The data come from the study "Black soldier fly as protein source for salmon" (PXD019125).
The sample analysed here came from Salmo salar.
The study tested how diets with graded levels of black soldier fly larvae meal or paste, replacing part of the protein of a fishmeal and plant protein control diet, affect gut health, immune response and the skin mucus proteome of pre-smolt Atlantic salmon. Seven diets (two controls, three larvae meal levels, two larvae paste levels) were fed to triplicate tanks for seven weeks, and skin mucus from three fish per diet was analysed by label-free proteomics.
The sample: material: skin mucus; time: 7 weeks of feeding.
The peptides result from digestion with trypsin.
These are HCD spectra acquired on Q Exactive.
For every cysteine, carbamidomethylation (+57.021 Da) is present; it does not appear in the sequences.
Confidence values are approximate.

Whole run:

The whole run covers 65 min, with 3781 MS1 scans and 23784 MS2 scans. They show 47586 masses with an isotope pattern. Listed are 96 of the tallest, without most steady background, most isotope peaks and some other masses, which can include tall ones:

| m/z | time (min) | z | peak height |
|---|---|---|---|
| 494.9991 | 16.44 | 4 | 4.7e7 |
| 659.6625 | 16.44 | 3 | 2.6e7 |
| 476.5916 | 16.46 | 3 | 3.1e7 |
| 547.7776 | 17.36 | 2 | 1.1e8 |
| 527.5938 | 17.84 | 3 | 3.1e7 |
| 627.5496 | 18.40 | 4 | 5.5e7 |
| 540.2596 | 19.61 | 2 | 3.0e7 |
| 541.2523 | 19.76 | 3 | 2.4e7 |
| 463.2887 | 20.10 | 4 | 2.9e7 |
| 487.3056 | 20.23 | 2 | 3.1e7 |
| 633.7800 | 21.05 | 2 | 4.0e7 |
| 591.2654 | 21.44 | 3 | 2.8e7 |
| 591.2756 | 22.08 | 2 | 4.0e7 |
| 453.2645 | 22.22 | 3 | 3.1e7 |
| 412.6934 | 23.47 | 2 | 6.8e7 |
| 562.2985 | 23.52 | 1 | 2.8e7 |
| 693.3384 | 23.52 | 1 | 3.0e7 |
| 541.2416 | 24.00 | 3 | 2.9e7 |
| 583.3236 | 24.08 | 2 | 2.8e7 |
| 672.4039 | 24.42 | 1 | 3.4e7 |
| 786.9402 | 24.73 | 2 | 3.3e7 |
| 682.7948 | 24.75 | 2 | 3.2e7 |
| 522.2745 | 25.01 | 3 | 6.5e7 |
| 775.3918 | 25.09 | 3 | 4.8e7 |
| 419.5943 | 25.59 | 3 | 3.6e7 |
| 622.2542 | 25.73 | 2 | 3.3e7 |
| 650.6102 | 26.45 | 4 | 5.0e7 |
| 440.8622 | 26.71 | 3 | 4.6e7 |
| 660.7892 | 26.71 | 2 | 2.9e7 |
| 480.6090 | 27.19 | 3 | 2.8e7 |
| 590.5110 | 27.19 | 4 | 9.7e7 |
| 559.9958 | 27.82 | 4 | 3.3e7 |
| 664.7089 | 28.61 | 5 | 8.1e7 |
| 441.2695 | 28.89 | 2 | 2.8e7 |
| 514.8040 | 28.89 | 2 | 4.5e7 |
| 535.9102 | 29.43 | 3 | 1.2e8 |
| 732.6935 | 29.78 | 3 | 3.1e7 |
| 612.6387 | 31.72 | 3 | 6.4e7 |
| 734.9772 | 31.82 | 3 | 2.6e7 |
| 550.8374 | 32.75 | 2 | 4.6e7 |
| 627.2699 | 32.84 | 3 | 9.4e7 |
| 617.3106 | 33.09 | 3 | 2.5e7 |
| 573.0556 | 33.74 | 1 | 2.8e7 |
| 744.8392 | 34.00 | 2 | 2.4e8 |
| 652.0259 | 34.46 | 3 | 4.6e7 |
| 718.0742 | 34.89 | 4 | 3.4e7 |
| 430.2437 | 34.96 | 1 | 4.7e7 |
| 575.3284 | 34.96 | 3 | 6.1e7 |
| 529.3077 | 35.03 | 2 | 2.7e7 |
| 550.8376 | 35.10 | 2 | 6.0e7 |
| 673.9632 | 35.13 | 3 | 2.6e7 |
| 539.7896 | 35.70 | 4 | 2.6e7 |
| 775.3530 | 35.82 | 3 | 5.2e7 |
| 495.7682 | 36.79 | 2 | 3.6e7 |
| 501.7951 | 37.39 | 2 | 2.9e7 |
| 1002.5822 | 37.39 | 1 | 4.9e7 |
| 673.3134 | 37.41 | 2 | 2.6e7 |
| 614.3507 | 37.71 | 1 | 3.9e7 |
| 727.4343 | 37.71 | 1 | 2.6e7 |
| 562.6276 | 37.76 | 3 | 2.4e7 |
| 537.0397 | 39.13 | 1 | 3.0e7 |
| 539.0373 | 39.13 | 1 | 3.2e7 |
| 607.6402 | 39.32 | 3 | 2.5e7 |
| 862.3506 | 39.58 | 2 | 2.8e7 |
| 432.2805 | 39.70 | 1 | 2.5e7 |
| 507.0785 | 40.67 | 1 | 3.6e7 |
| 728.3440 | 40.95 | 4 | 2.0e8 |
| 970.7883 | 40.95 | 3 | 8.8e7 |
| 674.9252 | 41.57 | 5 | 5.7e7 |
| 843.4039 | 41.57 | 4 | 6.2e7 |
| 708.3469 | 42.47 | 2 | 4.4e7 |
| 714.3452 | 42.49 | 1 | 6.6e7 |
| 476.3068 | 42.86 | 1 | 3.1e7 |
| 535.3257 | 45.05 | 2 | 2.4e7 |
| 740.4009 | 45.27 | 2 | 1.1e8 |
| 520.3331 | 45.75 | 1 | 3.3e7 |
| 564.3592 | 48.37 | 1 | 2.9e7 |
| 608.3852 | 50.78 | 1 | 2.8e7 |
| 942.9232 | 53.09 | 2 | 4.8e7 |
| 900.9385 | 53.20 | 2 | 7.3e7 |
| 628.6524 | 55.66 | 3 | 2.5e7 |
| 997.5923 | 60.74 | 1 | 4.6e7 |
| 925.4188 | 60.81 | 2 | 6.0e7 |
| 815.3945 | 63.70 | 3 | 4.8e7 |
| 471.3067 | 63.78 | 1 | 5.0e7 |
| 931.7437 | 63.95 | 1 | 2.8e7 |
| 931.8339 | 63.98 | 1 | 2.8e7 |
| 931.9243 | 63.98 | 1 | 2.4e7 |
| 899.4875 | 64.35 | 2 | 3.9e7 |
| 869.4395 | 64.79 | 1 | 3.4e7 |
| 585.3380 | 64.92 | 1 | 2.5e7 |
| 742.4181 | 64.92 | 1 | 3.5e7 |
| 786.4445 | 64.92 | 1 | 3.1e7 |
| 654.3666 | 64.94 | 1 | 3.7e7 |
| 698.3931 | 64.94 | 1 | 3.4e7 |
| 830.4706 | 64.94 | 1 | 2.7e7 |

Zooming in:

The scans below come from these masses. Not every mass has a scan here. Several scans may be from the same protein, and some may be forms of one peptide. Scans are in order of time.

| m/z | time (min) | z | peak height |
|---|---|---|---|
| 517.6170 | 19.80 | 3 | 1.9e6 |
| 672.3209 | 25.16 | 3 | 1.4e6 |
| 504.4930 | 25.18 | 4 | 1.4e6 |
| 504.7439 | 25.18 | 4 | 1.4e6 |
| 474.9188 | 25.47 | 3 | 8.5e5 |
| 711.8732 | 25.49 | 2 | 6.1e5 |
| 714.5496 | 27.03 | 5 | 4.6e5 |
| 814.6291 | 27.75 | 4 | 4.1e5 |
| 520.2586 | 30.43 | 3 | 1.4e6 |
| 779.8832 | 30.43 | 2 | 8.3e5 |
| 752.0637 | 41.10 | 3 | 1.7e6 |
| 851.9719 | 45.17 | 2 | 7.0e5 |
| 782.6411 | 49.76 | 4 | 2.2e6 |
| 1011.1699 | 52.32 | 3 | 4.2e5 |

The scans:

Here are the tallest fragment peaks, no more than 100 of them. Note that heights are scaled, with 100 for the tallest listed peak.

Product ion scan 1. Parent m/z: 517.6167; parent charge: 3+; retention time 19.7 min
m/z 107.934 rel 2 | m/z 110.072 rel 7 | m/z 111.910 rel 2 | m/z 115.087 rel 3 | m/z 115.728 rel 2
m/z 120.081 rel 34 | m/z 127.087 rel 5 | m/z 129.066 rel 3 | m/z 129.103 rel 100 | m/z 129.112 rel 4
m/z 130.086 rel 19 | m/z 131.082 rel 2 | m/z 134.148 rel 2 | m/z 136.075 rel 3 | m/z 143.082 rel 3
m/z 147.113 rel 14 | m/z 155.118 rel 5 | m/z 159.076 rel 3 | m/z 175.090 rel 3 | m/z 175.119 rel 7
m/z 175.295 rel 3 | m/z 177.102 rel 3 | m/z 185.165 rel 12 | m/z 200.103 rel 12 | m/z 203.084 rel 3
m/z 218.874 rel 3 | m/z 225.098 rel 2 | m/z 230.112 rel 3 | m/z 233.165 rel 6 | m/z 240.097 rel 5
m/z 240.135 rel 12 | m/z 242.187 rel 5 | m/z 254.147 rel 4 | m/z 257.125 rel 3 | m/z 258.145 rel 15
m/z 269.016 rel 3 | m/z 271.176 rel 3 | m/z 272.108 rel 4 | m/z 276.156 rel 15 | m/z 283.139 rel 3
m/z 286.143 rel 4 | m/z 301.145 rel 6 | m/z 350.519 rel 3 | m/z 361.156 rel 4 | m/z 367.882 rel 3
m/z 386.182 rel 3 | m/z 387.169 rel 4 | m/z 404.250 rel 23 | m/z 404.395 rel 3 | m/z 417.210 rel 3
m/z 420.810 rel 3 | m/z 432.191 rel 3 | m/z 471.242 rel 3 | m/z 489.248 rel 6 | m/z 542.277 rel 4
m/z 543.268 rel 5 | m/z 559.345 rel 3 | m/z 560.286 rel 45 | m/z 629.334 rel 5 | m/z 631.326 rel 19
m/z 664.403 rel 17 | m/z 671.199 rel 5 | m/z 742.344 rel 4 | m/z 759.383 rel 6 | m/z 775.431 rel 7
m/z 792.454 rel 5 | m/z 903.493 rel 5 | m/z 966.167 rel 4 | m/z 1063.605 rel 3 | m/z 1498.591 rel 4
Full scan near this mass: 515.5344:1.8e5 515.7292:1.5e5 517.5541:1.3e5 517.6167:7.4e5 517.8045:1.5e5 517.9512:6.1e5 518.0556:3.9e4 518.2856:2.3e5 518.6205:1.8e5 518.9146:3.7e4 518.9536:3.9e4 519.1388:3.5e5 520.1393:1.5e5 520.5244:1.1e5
Call: KAAMSAAQQFIKEK (0.99)
Peak annotations: 115.087 -> int. AA-CO; 120.081 -> imm(F); 127.087 -> b3-H2O^2; 129.103 -> y1-H2O; 130.086 -> y1-NH3; 131.082 -> int. SA-CO; 143.082 -> int. AA; 147.113 -> y1; 159.076 -> int. SA; 175.090 -> int. AM-CO; 200.103 -> int. AQ; 203.084 -> int. AM; 230.112 -> int. SAA; 242.187 -> int. IK; 254.147 -> b3-NH3; 257.125 -> int. QQ; 258.145 -> y2-H2O; 271.176 -> b3; 276.156 -> y2; 361.156 -> int. AAMS; 404.250 -> y3; 471.242 -> b5-H2O; 489.248 -> b5; 542.277 -> b6-H2O; 560.286 -> b6; 631.326 -> b7; 664.403 -> y5; 759.383 -> b8; 775.431 -> y6-NH3; 792.454 -> y6; 903.493 -> y7-NH3

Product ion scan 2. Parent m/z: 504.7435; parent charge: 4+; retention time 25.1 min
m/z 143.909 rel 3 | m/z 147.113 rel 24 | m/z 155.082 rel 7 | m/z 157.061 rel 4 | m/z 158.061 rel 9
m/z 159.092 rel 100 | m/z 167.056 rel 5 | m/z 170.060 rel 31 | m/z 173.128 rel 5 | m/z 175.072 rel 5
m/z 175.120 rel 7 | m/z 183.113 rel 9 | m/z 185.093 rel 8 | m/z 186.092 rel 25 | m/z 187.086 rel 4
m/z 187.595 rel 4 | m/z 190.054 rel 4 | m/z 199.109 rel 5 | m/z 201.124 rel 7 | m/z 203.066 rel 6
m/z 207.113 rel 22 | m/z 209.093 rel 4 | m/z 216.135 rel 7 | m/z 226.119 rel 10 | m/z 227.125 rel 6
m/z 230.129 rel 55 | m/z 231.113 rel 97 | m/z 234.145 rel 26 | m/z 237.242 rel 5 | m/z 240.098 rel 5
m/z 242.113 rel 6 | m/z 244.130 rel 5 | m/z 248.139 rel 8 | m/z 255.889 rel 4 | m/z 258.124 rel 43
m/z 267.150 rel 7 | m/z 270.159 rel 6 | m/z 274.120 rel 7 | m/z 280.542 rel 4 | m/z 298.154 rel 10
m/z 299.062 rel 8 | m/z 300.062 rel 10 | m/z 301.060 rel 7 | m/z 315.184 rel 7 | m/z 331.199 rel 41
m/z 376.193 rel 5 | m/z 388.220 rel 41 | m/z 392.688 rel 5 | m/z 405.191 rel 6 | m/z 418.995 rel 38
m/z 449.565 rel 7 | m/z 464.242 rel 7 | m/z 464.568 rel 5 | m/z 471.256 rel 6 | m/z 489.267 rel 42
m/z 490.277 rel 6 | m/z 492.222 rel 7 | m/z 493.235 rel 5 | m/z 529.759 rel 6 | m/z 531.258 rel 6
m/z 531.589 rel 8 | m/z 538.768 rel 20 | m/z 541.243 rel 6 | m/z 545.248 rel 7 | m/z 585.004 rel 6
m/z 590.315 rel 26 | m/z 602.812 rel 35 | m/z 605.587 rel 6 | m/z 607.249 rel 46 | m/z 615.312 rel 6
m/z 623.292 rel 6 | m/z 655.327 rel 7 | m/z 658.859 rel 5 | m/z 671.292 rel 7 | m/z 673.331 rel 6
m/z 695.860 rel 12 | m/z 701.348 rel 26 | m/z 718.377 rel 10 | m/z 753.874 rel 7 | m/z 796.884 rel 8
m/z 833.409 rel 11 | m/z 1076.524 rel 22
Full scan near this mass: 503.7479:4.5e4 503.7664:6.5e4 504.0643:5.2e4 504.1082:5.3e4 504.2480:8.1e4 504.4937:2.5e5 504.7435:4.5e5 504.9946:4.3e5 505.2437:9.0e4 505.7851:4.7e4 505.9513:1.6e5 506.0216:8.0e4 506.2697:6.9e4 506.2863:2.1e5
Call: QFFSDWKDKDQTTGPSK at M+1 (0.99)
Peak annotations: 147.113 -> y1; 155.082 -> int. GP; 159.092 -> imm(W); 175.072 -> int. SD-CO; 185.093 -> int. PS; 203.066 -> int. SD; 216.135 -> y2-H2O; 234.145 -> y2; 242.113 -> int. GPS; 244.130 -> int. KD; 248.139 -> a2; 258.124 -> b2-H2O; 315.184 -> int. WK; 331.199 -> y3; 388.220 -> y4; 405.191 -> b3-H2O; 464.242 -> y12^3; 471.256 -> y5-H2O; 489.267 -> y5; 492.222 -> b4-H2O; 529.759 -> y10-H2O^2; 531.589 -> y14^3; 538.768 -> y10^2; 590.315 -> y6; 602.812 -> y11^2; 607.249 -> b5-H2O; 695.860 -> y12^2; 701.348 -> y7-NH3; 718.377 -> y7; 796.884 -> y14^2; 833.409 -> y8; 1076.524 -> y10

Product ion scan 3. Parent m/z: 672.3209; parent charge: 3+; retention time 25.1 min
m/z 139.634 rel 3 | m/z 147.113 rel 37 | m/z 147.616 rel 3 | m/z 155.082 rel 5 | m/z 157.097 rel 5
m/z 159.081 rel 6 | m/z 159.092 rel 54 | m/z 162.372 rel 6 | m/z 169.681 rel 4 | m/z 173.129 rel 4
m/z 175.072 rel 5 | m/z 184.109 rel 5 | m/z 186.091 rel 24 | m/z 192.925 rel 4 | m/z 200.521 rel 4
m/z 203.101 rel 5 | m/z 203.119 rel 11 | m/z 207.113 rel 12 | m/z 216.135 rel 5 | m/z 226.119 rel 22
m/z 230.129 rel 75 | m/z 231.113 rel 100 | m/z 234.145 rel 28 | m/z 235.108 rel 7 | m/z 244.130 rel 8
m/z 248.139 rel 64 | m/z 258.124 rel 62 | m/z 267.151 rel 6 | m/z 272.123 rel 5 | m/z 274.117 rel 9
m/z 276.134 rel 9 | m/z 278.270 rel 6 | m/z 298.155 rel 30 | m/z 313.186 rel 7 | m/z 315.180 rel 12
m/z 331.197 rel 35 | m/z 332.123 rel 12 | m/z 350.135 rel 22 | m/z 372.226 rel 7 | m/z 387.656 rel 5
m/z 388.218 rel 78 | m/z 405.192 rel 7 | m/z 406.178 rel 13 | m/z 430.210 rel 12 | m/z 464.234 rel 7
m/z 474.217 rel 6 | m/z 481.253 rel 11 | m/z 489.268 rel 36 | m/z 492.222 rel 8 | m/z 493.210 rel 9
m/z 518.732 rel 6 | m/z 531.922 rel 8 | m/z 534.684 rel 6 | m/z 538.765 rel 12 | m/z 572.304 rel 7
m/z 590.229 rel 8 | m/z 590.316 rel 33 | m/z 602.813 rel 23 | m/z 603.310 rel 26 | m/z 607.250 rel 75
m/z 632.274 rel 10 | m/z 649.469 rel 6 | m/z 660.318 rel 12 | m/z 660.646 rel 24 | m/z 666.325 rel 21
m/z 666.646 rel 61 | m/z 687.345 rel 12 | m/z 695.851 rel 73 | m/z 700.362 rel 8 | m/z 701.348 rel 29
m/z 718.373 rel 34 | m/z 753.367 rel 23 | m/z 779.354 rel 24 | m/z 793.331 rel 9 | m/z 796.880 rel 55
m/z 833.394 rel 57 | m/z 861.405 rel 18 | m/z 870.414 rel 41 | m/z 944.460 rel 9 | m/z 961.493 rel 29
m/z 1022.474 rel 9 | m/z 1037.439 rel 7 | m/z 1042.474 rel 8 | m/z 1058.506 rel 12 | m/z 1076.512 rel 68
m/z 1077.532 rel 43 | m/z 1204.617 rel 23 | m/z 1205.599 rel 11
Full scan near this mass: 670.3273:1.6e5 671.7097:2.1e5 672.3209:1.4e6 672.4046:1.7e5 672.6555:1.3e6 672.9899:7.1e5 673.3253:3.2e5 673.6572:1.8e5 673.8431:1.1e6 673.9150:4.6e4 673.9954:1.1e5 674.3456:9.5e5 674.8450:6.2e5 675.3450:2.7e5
Call: QFFSDWKDKDQTTGPSK (0.99)
Peak annotations: 147.113 -> y1; 155.082 -> int. GP; 157.097 -> y3-H2O^2; 159.092 -> imm(W); 203.101 -> int. TT; 207.113 -> int. FS-CO; 216.135 -> y2-H2O; 234.145 -> y2; 235.108 -> int. FS; 244.130 -> int. KD; 248.139 -> a2; 258.124 -> b2-H2O; 276.134 -> b2; 313.186 -> y3-H2O; 315.180 -> int. WK; 331.197 -> y3; 332.123 -> int. FSD-H2O; 350.135 -> int. FSD; 372.226 -> int. KDK; 388.218 -> y4; 405.192 -> b3-H2O; 406.178 -> b3-NH3; 430.210 -> int. DWK; 481.253 -> y9^2; 489.268 -> y5; 492.222 -> b4-H2O; 493.210 -> b4-NH3; 518.732 -> b8-H2O^2; 538.765 -> y10^2; 572.304 -> y6-H2O; 590.316 -> y6; 602.813 -> y11^2; 603.310 -> y11^2 isotope; 607.250 -> b5-H2O; 666.325 -> prec-H2O^3; 666.646 -> prec-NH3^3; 687.345 -> y12-NH3^2; 695.851 -> y12^2; 700.362 -> y7-H2O; 701.348 -> y7-NH3; 718.373 -> y7; 753.367 -> y13^2; 793.331 -> b6-H2O; 796.880 -> y14^2; 833.394 -> y8; 861.405 -> y15-H2O^2; 870.414 -> y15^2; 944.460 -> y9-NH3; 961.493 -> y9; 1037.439 -> b8-NH3; 1058.506 -> y10-H2O; 1076.512 -> y10; 1204.617 -> y11

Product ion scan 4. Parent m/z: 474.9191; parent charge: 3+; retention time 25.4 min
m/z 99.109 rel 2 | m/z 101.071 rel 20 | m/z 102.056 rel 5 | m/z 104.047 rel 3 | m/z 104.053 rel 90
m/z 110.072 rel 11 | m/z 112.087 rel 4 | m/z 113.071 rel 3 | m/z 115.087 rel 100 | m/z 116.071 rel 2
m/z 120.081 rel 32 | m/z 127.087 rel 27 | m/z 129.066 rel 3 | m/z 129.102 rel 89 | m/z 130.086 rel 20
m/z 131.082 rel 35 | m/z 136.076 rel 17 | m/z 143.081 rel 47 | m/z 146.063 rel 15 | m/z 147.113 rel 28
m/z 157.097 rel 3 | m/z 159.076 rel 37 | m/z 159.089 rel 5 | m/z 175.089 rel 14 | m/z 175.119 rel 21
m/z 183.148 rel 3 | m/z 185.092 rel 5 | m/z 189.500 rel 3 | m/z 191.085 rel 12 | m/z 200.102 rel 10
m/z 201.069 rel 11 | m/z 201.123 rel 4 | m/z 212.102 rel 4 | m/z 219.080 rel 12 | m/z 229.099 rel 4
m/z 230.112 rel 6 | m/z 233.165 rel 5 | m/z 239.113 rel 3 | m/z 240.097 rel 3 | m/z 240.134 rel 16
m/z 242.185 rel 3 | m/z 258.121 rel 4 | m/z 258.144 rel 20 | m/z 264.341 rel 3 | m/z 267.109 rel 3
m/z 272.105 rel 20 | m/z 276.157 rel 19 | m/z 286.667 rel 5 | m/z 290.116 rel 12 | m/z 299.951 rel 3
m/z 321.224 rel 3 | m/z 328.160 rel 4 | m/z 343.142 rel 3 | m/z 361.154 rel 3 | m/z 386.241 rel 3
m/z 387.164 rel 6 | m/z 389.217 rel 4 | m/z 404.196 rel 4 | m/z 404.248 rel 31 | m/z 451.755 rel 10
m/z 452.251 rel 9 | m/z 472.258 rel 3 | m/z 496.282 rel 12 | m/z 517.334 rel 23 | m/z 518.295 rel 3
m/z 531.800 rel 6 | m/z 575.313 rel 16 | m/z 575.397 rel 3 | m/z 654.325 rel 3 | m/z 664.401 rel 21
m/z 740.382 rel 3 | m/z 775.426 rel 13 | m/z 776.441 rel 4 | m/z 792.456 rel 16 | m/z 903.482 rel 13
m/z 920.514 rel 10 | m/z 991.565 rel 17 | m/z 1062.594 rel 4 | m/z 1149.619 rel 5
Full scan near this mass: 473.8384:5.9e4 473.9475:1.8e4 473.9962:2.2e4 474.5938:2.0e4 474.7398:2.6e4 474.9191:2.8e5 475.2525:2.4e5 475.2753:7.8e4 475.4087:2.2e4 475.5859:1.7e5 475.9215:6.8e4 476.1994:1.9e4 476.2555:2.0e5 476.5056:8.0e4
Relative to scan 1, the neutral mass is about 128.09 Da lighter. The peaks in common include that scan's y1, y2, y3, y5 and y6. Moved by the same mass: that scan's b3 to 143.081 (b2 here), b5 to 361.154 (b4 here).
Call: AAMSAAQQFIKEK (0.99)
Peak annotations: 101.071 -> imm(Q); 102.056 -> imm(E); 104.053 -> imm(M); 115.087 -> a2; 120.081 -> imm(F); 129.102 -> y1-H2O; 130.086 -> y1-NH3; 131.082 -> int. SA-CO; 143.081 -> b2; 147.113 -> y1; 159.076 -> int. SA; 191.085 -> int. MS-CO; 200.102 -> int. AQ; 201.069 -> int. MS-H2O; 212.102 -> int. SAA-H2O; 219.080 -> int. MS; 230.112 -> int. SAA; 242.185 -> int. IK; 258.144 -> y2-H2O; 272.105 -> int. AMS-H2O; 276.157 -> y2; 290.116 -> int. AMS; 328.160 -> int. AQQ; 343.142 -> b4-H2O; 361.154 -> b4; 386.241 -> y3-H2O; 389.217 -> int. QFI; 404.248 -> y3; 451.755 -> y7-H2O^2; 452.251 -> y7-NH3^2; 496.282 -> y8^2; 517.334 -> y4; 518.295 -> int. FIKE; 531.800 -> y9^2; 575.313 -> y10^2; 664.401 -> y5; 775.426 -> y6-NH3; 792.456 -> y6; 903.482 -> y7-NH3; 920.514 -> y7; 991.565 -> y8; 1062.594 -> y9; 1149.619 -> y10

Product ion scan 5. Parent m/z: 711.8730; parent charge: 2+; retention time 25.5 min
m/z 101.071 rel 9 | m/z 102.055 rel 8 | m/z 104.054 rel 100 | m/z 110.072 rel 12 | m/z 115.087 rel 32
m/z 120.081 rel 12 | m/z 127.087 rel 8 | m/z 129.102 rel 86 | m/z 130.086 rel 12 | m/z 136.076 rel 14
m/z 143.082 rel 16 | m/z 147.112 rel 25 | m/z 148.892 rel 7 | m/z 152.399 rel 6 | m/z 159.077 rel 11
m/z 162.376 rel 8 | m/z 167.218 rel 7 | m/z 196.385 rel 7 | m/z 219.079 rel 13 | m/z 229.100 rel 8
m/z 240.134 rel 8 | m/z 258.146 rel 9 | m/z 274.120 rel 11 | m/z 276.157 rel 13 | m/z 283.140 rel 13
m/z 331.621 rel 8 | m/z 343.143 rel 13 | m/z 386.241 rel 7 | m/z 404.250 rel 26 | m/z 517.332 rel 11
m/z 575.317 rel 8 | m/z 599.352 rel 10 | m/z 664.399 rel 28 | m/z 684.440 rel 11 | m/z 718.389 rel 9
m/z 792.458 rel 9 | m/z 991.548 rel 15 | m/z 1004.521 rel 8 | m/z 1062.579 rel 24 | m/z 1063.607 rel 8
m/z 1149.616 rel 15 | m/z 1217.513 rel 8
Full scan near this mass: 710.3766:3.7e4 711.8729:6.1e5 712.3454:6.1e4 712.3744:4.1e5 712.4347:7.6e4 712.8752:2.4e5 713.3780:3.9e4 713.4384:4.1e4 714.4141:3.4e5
Same neutral mass as scan 4, in a different charge state and at about the same time. Shared peaks include scan 4's y3, y4, y5, y6, y8, y9, y10 and y10^2.
Call: AAMSAAQQFIKEK (0.99)
Peak annotations: 101.071 -> imm(Q); 102.055 -> imm(E); 104.054 -> imm(M); 115.087 -> a2; 120.081 -> imm(F); 129.102 -> y1-H2O; 130.086 -> y1-NH3; 143.082 -> b2; 147.112 -> y1; 159.077 -> int. SA; 219.079 -> int. MS; 258.146 -> y2-H2O; 274.120 -> b3; 276.157 -> y2; 343.143 -> b4-H2O; 386.241 -> y3-H2O; 404.250 -> y3; 517.332 -> y4; 575.317 -> y10^2; 664.399 -> y5; 792.458 -> y6; 991.548 -> y8; 1062.579 -> y9; 1149.616 -> y10

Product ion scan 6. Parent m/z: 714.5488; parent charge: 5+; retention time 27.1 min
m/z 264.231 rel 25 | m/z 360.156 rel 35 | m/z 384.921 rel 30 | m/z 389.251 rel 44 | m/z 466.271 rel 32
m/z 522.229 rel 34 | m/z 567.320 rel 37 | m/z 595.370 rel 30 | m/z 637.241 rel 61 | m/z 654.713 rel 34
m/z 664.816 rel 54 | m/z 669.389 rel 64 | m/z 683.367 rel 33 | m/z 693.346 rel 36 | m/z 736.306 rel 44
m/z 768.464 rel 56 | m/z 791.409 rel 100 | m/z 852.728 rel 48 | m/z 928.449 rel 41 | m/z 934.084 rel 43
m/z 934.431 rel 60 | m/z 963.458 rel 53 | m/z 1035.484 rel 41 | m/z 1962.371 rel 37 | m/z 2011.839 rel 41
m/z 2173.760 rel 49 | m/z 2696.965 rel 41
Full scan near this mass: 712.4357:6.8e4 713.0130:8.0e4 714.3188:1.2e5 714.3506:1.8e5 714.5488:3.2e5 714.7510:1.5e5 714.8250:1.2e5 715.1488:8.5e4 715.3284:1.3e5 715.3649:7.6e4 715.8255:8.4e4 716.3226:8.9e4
Call: IAKVEQVPFDASTLHSNNNMAAQHNMVDDGKGK at M+2 (0.55); else something else (0.45)
Peak annotations: 389.251 -> y4; 669.389 -> b6; 768.464 -> b7; 963.458 -> y9

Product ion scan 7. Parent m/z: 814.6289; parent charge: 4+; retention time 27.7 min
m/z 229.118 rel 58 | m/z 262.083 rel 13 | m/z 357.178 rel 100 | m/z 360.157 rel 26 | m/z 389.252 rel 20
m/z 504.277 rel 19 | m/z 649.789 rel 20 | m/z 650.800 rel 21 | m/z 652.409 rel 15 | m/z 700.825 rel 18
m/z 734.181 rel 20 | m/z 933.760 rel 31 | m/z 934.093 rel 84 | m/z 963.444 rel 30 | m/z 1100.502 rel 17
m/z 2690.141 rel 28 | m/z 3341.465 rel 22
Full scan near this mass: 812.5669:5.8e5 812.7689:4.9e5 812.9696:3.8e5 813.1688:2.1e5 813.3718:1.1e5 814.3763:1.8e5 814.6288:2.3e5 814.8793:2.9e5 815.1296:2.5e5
Call: VEQVPFDASTLHSNNNMAAQHNMVDDGKGK at M+1 (0.50); else something else (0.50)
Peak annotations: 229.118 -> b2; 357.178 -> b3; 360.157 -> int. PFD; 389.252 -> y4; 504.277 -> y5; 933.760 -> y26^3; 934.093 -> y26^3 isotope; 963.444 -> y9; 1100.502 -> y10

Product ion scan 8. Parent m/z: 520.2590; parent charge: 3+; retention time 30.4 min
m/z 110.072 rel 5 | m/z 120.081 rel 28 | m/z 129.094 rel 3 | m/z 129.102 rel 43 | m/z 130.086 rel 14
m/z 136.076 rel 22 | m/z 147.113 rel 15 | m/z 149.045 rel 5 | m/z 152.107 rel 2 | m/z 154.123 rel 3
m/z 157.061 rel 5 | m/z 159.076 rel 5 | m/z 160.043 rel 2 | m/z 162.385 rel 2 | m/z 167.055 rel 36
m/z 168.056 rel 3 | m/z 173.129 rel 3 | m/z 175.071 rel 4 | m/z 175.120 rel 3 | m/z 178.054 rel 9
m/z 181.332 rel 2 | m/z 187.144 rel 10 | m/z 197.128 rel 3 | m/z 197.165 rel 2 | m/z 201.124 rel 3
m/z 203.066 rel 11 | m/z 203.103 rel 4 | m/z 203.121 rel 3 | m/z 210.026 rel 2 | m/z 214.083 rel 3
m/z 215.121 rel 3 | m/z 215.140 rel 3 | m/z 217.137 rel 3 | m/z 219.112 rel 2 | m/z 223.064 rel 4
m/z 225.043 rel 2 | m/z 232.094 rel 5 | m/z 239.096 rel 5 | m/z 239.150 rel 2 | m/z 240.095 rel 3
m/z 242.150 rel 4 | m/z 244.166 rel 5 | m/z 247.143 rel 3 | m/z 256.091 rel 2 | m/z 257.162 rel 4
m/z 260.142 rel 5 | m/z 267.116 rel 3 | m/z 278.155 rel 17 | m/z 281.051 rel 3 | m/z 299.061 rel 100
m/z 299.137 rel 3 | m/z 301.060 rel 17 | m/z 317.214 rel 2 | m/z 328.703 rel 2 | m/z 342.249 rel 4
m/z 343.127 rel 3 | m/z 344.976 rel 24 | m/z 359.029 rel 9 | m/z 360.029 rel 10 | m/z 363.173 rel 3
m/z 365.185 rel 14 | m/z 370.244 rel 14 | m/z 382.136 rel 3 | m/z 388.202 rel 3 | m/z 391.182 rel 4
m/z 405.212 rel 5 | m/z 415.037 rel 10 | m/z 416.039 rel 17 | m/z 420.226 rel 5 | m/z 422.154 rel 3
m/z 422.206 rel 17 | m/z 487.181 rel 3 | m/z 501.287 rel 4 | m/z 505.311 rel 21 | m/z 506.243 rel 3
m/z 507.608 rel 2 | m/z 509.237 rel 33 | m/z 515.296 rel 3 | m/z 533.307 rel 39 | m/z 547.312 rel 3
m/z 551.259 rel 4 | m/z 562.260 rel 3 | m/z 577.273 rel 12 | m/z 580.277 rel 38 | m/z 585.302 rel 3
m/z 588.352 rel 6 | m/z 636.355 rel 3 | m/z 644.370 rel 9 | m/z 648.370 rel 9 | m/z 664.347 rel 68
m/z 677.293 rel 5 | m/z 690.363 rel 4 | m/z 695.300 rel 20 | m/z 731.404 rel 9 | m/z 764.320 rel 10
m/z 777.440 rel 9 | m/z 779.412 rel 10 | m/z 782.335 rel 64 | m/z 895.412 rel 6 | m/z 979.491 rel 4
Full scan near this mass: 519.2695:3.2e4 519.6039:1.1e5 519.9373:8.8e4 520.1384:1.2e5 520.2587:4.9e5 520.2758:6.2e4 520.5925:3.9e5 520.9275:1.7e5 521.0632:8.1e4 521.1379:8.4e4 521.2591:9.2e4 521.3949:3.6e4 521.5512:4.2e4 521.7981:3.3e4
Call: KGALYMISDASGSMK (0.99)
Peak annotations: 120.081 -> b3-H2O^2; 129.102 -> y1-H2O; 130.086 -> y1-NH3; 136.076 -> imm(Y); 147.113 -> y1; 159.076 -> int. AS; 173.129 -> int. IS-CO; 175.071 -> int. SD-CO; 201.124 -> int. IS; 203.066 -> int. SD; 214.083 -> int. SGS-H2O; 232.094 -> int. SGS; 239.150 -> b3-H2O; 242.150 -> int. GAL; 257.162 -> b3; 260.142 -> y2-H2O; 278.155 -> y2; 342.249 -> a4; 365.185 -> y3; 370.244 -> b4; 405.212 -> int. GALY; 422.206 -> y4; 505.311 -> a5; 509.237 -> y5; 515.296 -> b5-H2O; 533.307 -> b5; 562.260 -> y6-H2O; 580.277 -> y6; 636.355 -> a6; 664.347 -> b6; 677.293 -> y7-H2O; 695.300 -> y7; 764.320 -> y8-H2O; 777.440 -> b7; 782.335 -> y8; 895.412 -> y9; 979.491 -> b9

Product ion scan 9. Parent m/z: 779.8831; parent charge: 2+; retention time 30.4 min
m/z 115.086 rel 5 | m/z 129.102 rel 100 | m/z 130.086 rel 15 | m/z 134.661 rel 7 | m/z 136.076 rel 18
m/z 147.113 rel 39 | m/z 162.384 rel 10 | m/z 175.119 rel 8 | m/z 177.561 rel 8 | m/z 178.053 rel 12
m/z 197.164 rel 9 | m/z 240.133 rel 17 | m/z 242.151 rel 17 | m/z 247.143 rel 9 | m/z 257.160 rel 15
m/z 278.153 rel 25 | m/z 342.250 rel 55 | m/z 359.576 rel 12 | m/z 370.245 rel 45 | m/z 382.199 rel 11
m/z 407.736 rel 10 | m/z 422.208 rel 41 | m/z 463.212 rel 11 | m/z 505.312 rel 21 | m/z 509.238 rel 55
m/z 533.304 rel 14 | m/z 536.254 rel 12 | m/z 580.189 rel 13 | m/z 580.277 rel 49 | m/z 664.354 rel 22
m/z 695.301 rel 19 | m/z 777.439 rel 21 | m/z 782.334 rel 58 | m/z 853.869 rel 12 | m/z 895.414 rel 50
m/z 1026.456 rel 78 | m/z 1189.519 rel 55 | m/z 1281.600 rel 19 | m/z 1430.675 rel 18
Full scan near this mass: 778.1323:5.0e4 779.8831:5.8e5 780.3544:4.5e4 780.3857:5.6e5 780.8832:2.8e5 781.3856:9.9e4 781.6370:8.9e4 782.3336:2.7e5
The same neutral mass as scan 8, at another charge and at about the same time. Recurring here: that scan's y1, y2, y4, y5, y6, y7, y8 and y9.
Call: KGALYMISDASGSMK (0.99)
Peak annotations: 129.102 -> y1-H2O; 130.086 -> y1-NH3; 136.076 -> imm(Y); 147.113 -> y1; 240.133 -> b3-NH3; 242.151 -> int. GAL; 257.160 -> b3; 278.153 -> y2; 342.250 -> a4; 370.245 -> b4; 422.208 -> y4; 505.312 -> a5; 509.238 -> y5; 533.304 -> b5; 580.277 -> y6; 664.354 -> b6; 695.301 -> y7; 777.439 -> b7; 782.334 -> y8; 895.414 -> y9; 1026.456 -> y10; 1189.519 -> y11; 1281.600 -> b13; 1430.675 -> y14

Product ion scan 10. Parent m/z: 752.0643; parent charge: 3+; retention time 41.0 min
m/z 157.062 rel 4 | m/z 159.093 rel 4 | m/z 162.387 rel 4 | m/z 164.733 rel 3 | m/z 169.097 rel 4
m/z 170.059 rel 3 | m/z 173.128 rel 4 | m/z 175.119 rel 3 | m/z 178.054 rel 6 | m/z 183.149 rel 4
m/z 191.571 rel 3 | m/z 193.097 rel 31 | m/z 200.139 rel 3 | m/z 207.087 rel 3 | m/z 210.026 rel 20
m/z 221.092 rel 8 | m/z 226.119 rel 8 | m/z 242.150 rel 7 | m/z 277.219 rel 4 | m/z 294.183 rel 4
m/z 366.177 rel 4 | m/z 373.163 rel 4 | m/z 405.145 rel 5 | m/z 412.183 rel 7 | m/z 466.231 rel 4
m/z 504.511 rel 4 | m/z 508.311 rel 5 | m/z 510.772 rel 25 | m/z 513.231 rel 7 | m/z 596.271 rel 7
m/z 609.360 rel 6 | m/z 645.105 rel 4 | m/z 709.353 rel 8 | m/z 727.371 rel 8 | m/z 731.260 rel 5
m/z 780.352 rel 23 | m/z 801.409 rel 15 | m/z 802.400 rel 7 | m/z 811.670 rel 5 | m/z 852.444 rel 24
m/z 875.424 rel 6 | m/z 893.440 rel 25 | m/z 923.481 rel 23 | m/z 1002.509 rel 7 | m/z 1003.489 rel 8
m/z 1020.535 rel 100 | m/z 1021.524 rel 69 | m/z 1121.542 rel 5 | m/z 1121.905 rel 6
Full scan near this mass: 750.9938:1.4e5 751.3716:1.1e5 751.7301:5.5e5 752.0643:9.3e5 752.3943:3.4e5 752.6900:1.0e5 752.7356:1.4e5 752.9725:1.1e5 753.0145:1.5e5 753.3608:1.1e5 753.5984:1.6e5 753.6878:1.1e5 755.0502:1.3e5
Call: GYSDKTQIQVLPAGGETTLFK at M+1 (0.90)
Peak annotations: 169.097 -> int. PA; 193.097 -> a2; 221.092 -> b2; 226.119 -> int. PAG; 242.150 -> int. QI; 294.183 -> y2; 405.145 -> b4-H2O; 412.183 -> int. PAGGE; 508.311 -> y4; 510.772 -> y10^2; 513.231 -> int. PAGGET; 609.360 -> y5; 780.352 -> b7; 852.444 -> y8; 875.424 -> b8-H2O; 893.440 -> b8; 923.481 -> y9; 1003.489 -> b9-H2O; 1020.535 -> y10

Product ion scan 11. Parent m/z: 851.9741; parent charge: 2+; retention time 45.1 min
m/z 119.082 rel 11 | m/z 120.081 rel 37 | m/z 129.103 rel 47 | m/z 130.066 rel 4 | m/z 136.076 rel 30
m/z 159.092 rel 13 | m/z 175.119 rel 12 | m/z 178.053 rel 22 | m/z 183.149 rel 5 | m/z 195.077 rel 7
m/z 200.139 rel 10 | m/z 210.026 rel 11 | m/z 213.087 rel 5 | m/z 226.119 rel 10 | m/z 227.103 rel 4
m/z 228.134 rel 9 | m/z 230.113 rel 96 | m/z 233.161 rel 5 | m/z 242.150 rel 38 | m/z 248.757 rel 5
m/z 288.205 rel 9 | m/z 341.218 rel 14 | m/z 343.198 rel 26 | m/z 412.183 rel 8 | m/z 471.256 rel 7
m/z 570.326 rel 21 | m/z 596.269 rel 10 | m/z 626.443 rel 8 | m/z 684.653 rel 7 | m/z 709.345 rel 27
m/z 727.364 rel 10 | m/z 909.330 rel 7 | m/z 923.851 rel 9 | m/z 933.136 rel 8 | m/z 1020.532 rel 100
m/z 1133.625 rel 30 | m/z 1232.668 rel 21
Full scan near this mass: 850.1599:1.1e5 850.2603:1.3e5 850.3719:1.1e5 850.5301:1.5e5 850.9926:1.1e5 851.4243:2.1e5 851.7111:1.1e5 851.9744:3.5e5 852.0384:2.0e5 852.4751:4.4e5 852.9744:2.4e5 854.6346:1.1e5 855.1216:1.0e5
Call: TQIQVLPAGGETTLFK (0.90)
Peak annotations: 120.081 -> imm(F); 129.103 -> y1-H2O; 200.139 -> int. QV-CO; 213.087 -> b2-NH3; 226.119 -> int. PAG; 228.134 -> int. QV; 230.113 -> b2; 242.150 -> int. QI; 341.218 -> int. IQV; 343.198 -> b3; 412.183 -> int. PAGGE; 471.256 -> b4; 570.326 -> b5; 1020.532 -> y10; 1133.625 -> y11

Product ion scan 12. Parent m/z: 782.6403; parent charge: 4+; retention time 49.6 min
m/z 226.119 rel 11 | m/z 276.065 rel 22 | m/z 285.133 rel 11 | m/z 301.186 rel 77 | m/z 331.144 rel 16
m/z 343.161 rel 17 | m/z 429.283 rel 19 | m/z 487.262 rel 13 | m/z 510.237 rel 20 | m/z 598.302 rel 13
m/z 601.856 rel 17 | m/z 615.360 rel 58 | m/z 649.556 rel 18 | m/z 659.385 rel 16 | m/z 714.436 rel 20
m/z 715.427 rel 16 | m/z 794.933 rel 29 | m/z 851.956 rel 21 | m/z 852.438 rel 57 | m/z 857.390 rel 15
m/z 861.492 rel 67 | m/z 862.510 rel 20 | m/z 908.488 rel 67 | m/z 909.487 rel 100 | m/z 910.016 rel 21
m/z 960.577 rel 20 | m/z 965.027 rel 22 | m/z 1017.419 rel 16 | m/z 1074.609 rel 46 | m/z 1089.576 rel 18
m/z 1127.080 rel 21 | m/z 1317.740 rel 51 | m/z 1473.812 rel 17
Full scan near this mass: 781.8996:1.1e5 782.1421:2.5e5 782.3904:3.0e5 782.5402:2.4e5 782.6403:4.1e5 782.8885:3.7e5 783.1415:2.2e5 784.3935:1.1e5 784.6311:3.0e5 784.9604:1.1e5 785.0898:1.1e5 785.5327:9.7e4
Call: QAMLTAEECYILDNGVDKNVFVWKGPK at M+2 (0.65); else QAMLTAEECYILDN(+0.98)GVDKNVFVWKGPK at M+1 (0.30)
A deamidated peptide is hard to tell from a heavier isotope of the unmodified one.
Peak annotations for the leading candidate: 301.186 -> y3; 331.144 -> b3; 343.161 -> int. LDN; 429.283 -> y4; 598.302 -> b6-H2O; 601.856 -> y10^2; 615.360 -> y5; 714.436 -> y6; 851.956 -> y15^2; 861.492 -> y7; 908.488 -> y16^2; 960.577 -> y8; 965.027 -> y17^2; 1017.419 -> b9-NH3; 1074.609 -> y9; 1317.740 -> y11; 1473.812 -> y13

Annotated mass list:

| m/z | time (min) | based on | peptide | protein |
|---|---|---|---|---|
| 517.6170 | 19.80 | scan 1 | KAAMSAAQQFIKEK | Macrophage-capping protein (A0A1S3QZ97) |
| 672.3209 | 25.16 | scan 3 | QFFSDWKDKDQTTGPSK | Macrophage-capping protein (A0A1S3QZ97) |
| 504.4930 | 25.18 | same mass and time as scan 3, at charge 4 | QFFSDWKDKDQTTGPSK | Macrophage-capping protein (A0A1S3QZ97) |
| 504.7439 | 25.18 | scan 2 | QFFSDWKDKDQTTGPSK at M+1 | Macrophage-capping protein (A0A1S3QZ97) |
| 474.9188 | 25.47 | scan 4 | AAMSAAQQFIKEK | Macrophage-capping protein (A0A1S3QZ97) |
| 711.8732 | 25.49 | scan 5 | AAMSAAQQFIKEK | Macrophage-capping protein (A0A1S3QZ97) |
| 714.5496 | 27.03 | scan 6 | IAKVEQVPFDASTLHSNNNMAAQHNMVDDGKGK at M+2 (uncertain) | Macrophage-capping protein (A0A1S3QZ97), if the peptide is right |
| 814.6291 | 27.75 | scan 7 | VEQVPFDASTLHSNNNMAAQHNMVDDGKGK at M+1 (uncertain) | Macrophage-capping protein (A0A1S3QZ97), if the peptide is right |
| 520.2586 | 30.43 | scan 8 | KGALYMISDASGSMK | Macrophage-capping protein (A0A1S3QZ97) |
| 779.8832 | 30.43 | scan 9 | KGALYMISDASGSMK | Macrophage-capping protein (A0A1S3QZ97) |
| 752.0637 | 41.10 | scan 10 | GYSDKTQIQVLPAGGETTLFK at M+1 | Macrophage-capping protein (A0A1S3QZ97) |
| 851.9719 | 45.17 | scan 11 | TQIQVLPAGGETTLFK | Macrophage-capping protein (A0A1S3QZ97) |
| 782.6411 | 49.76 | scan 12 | QAMLTAEECYILDNGVDKNVFVWKGPK at M+2 (uncertain) | Macrophage-capping protein (A0A1S3QZ97) |
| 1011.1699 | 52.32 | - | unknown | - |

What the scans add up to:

- Scans 1, 2, 3, 4, 5, 8, 9, 10, 11 and 12: 7 peptides of Macrophage-capping protein (LOC106598932, A0A1S3QZ97). These scans cover residues 241-255, 267-293 and 300-351 of its 720 residues. Scans 6 and 7 may belong here too.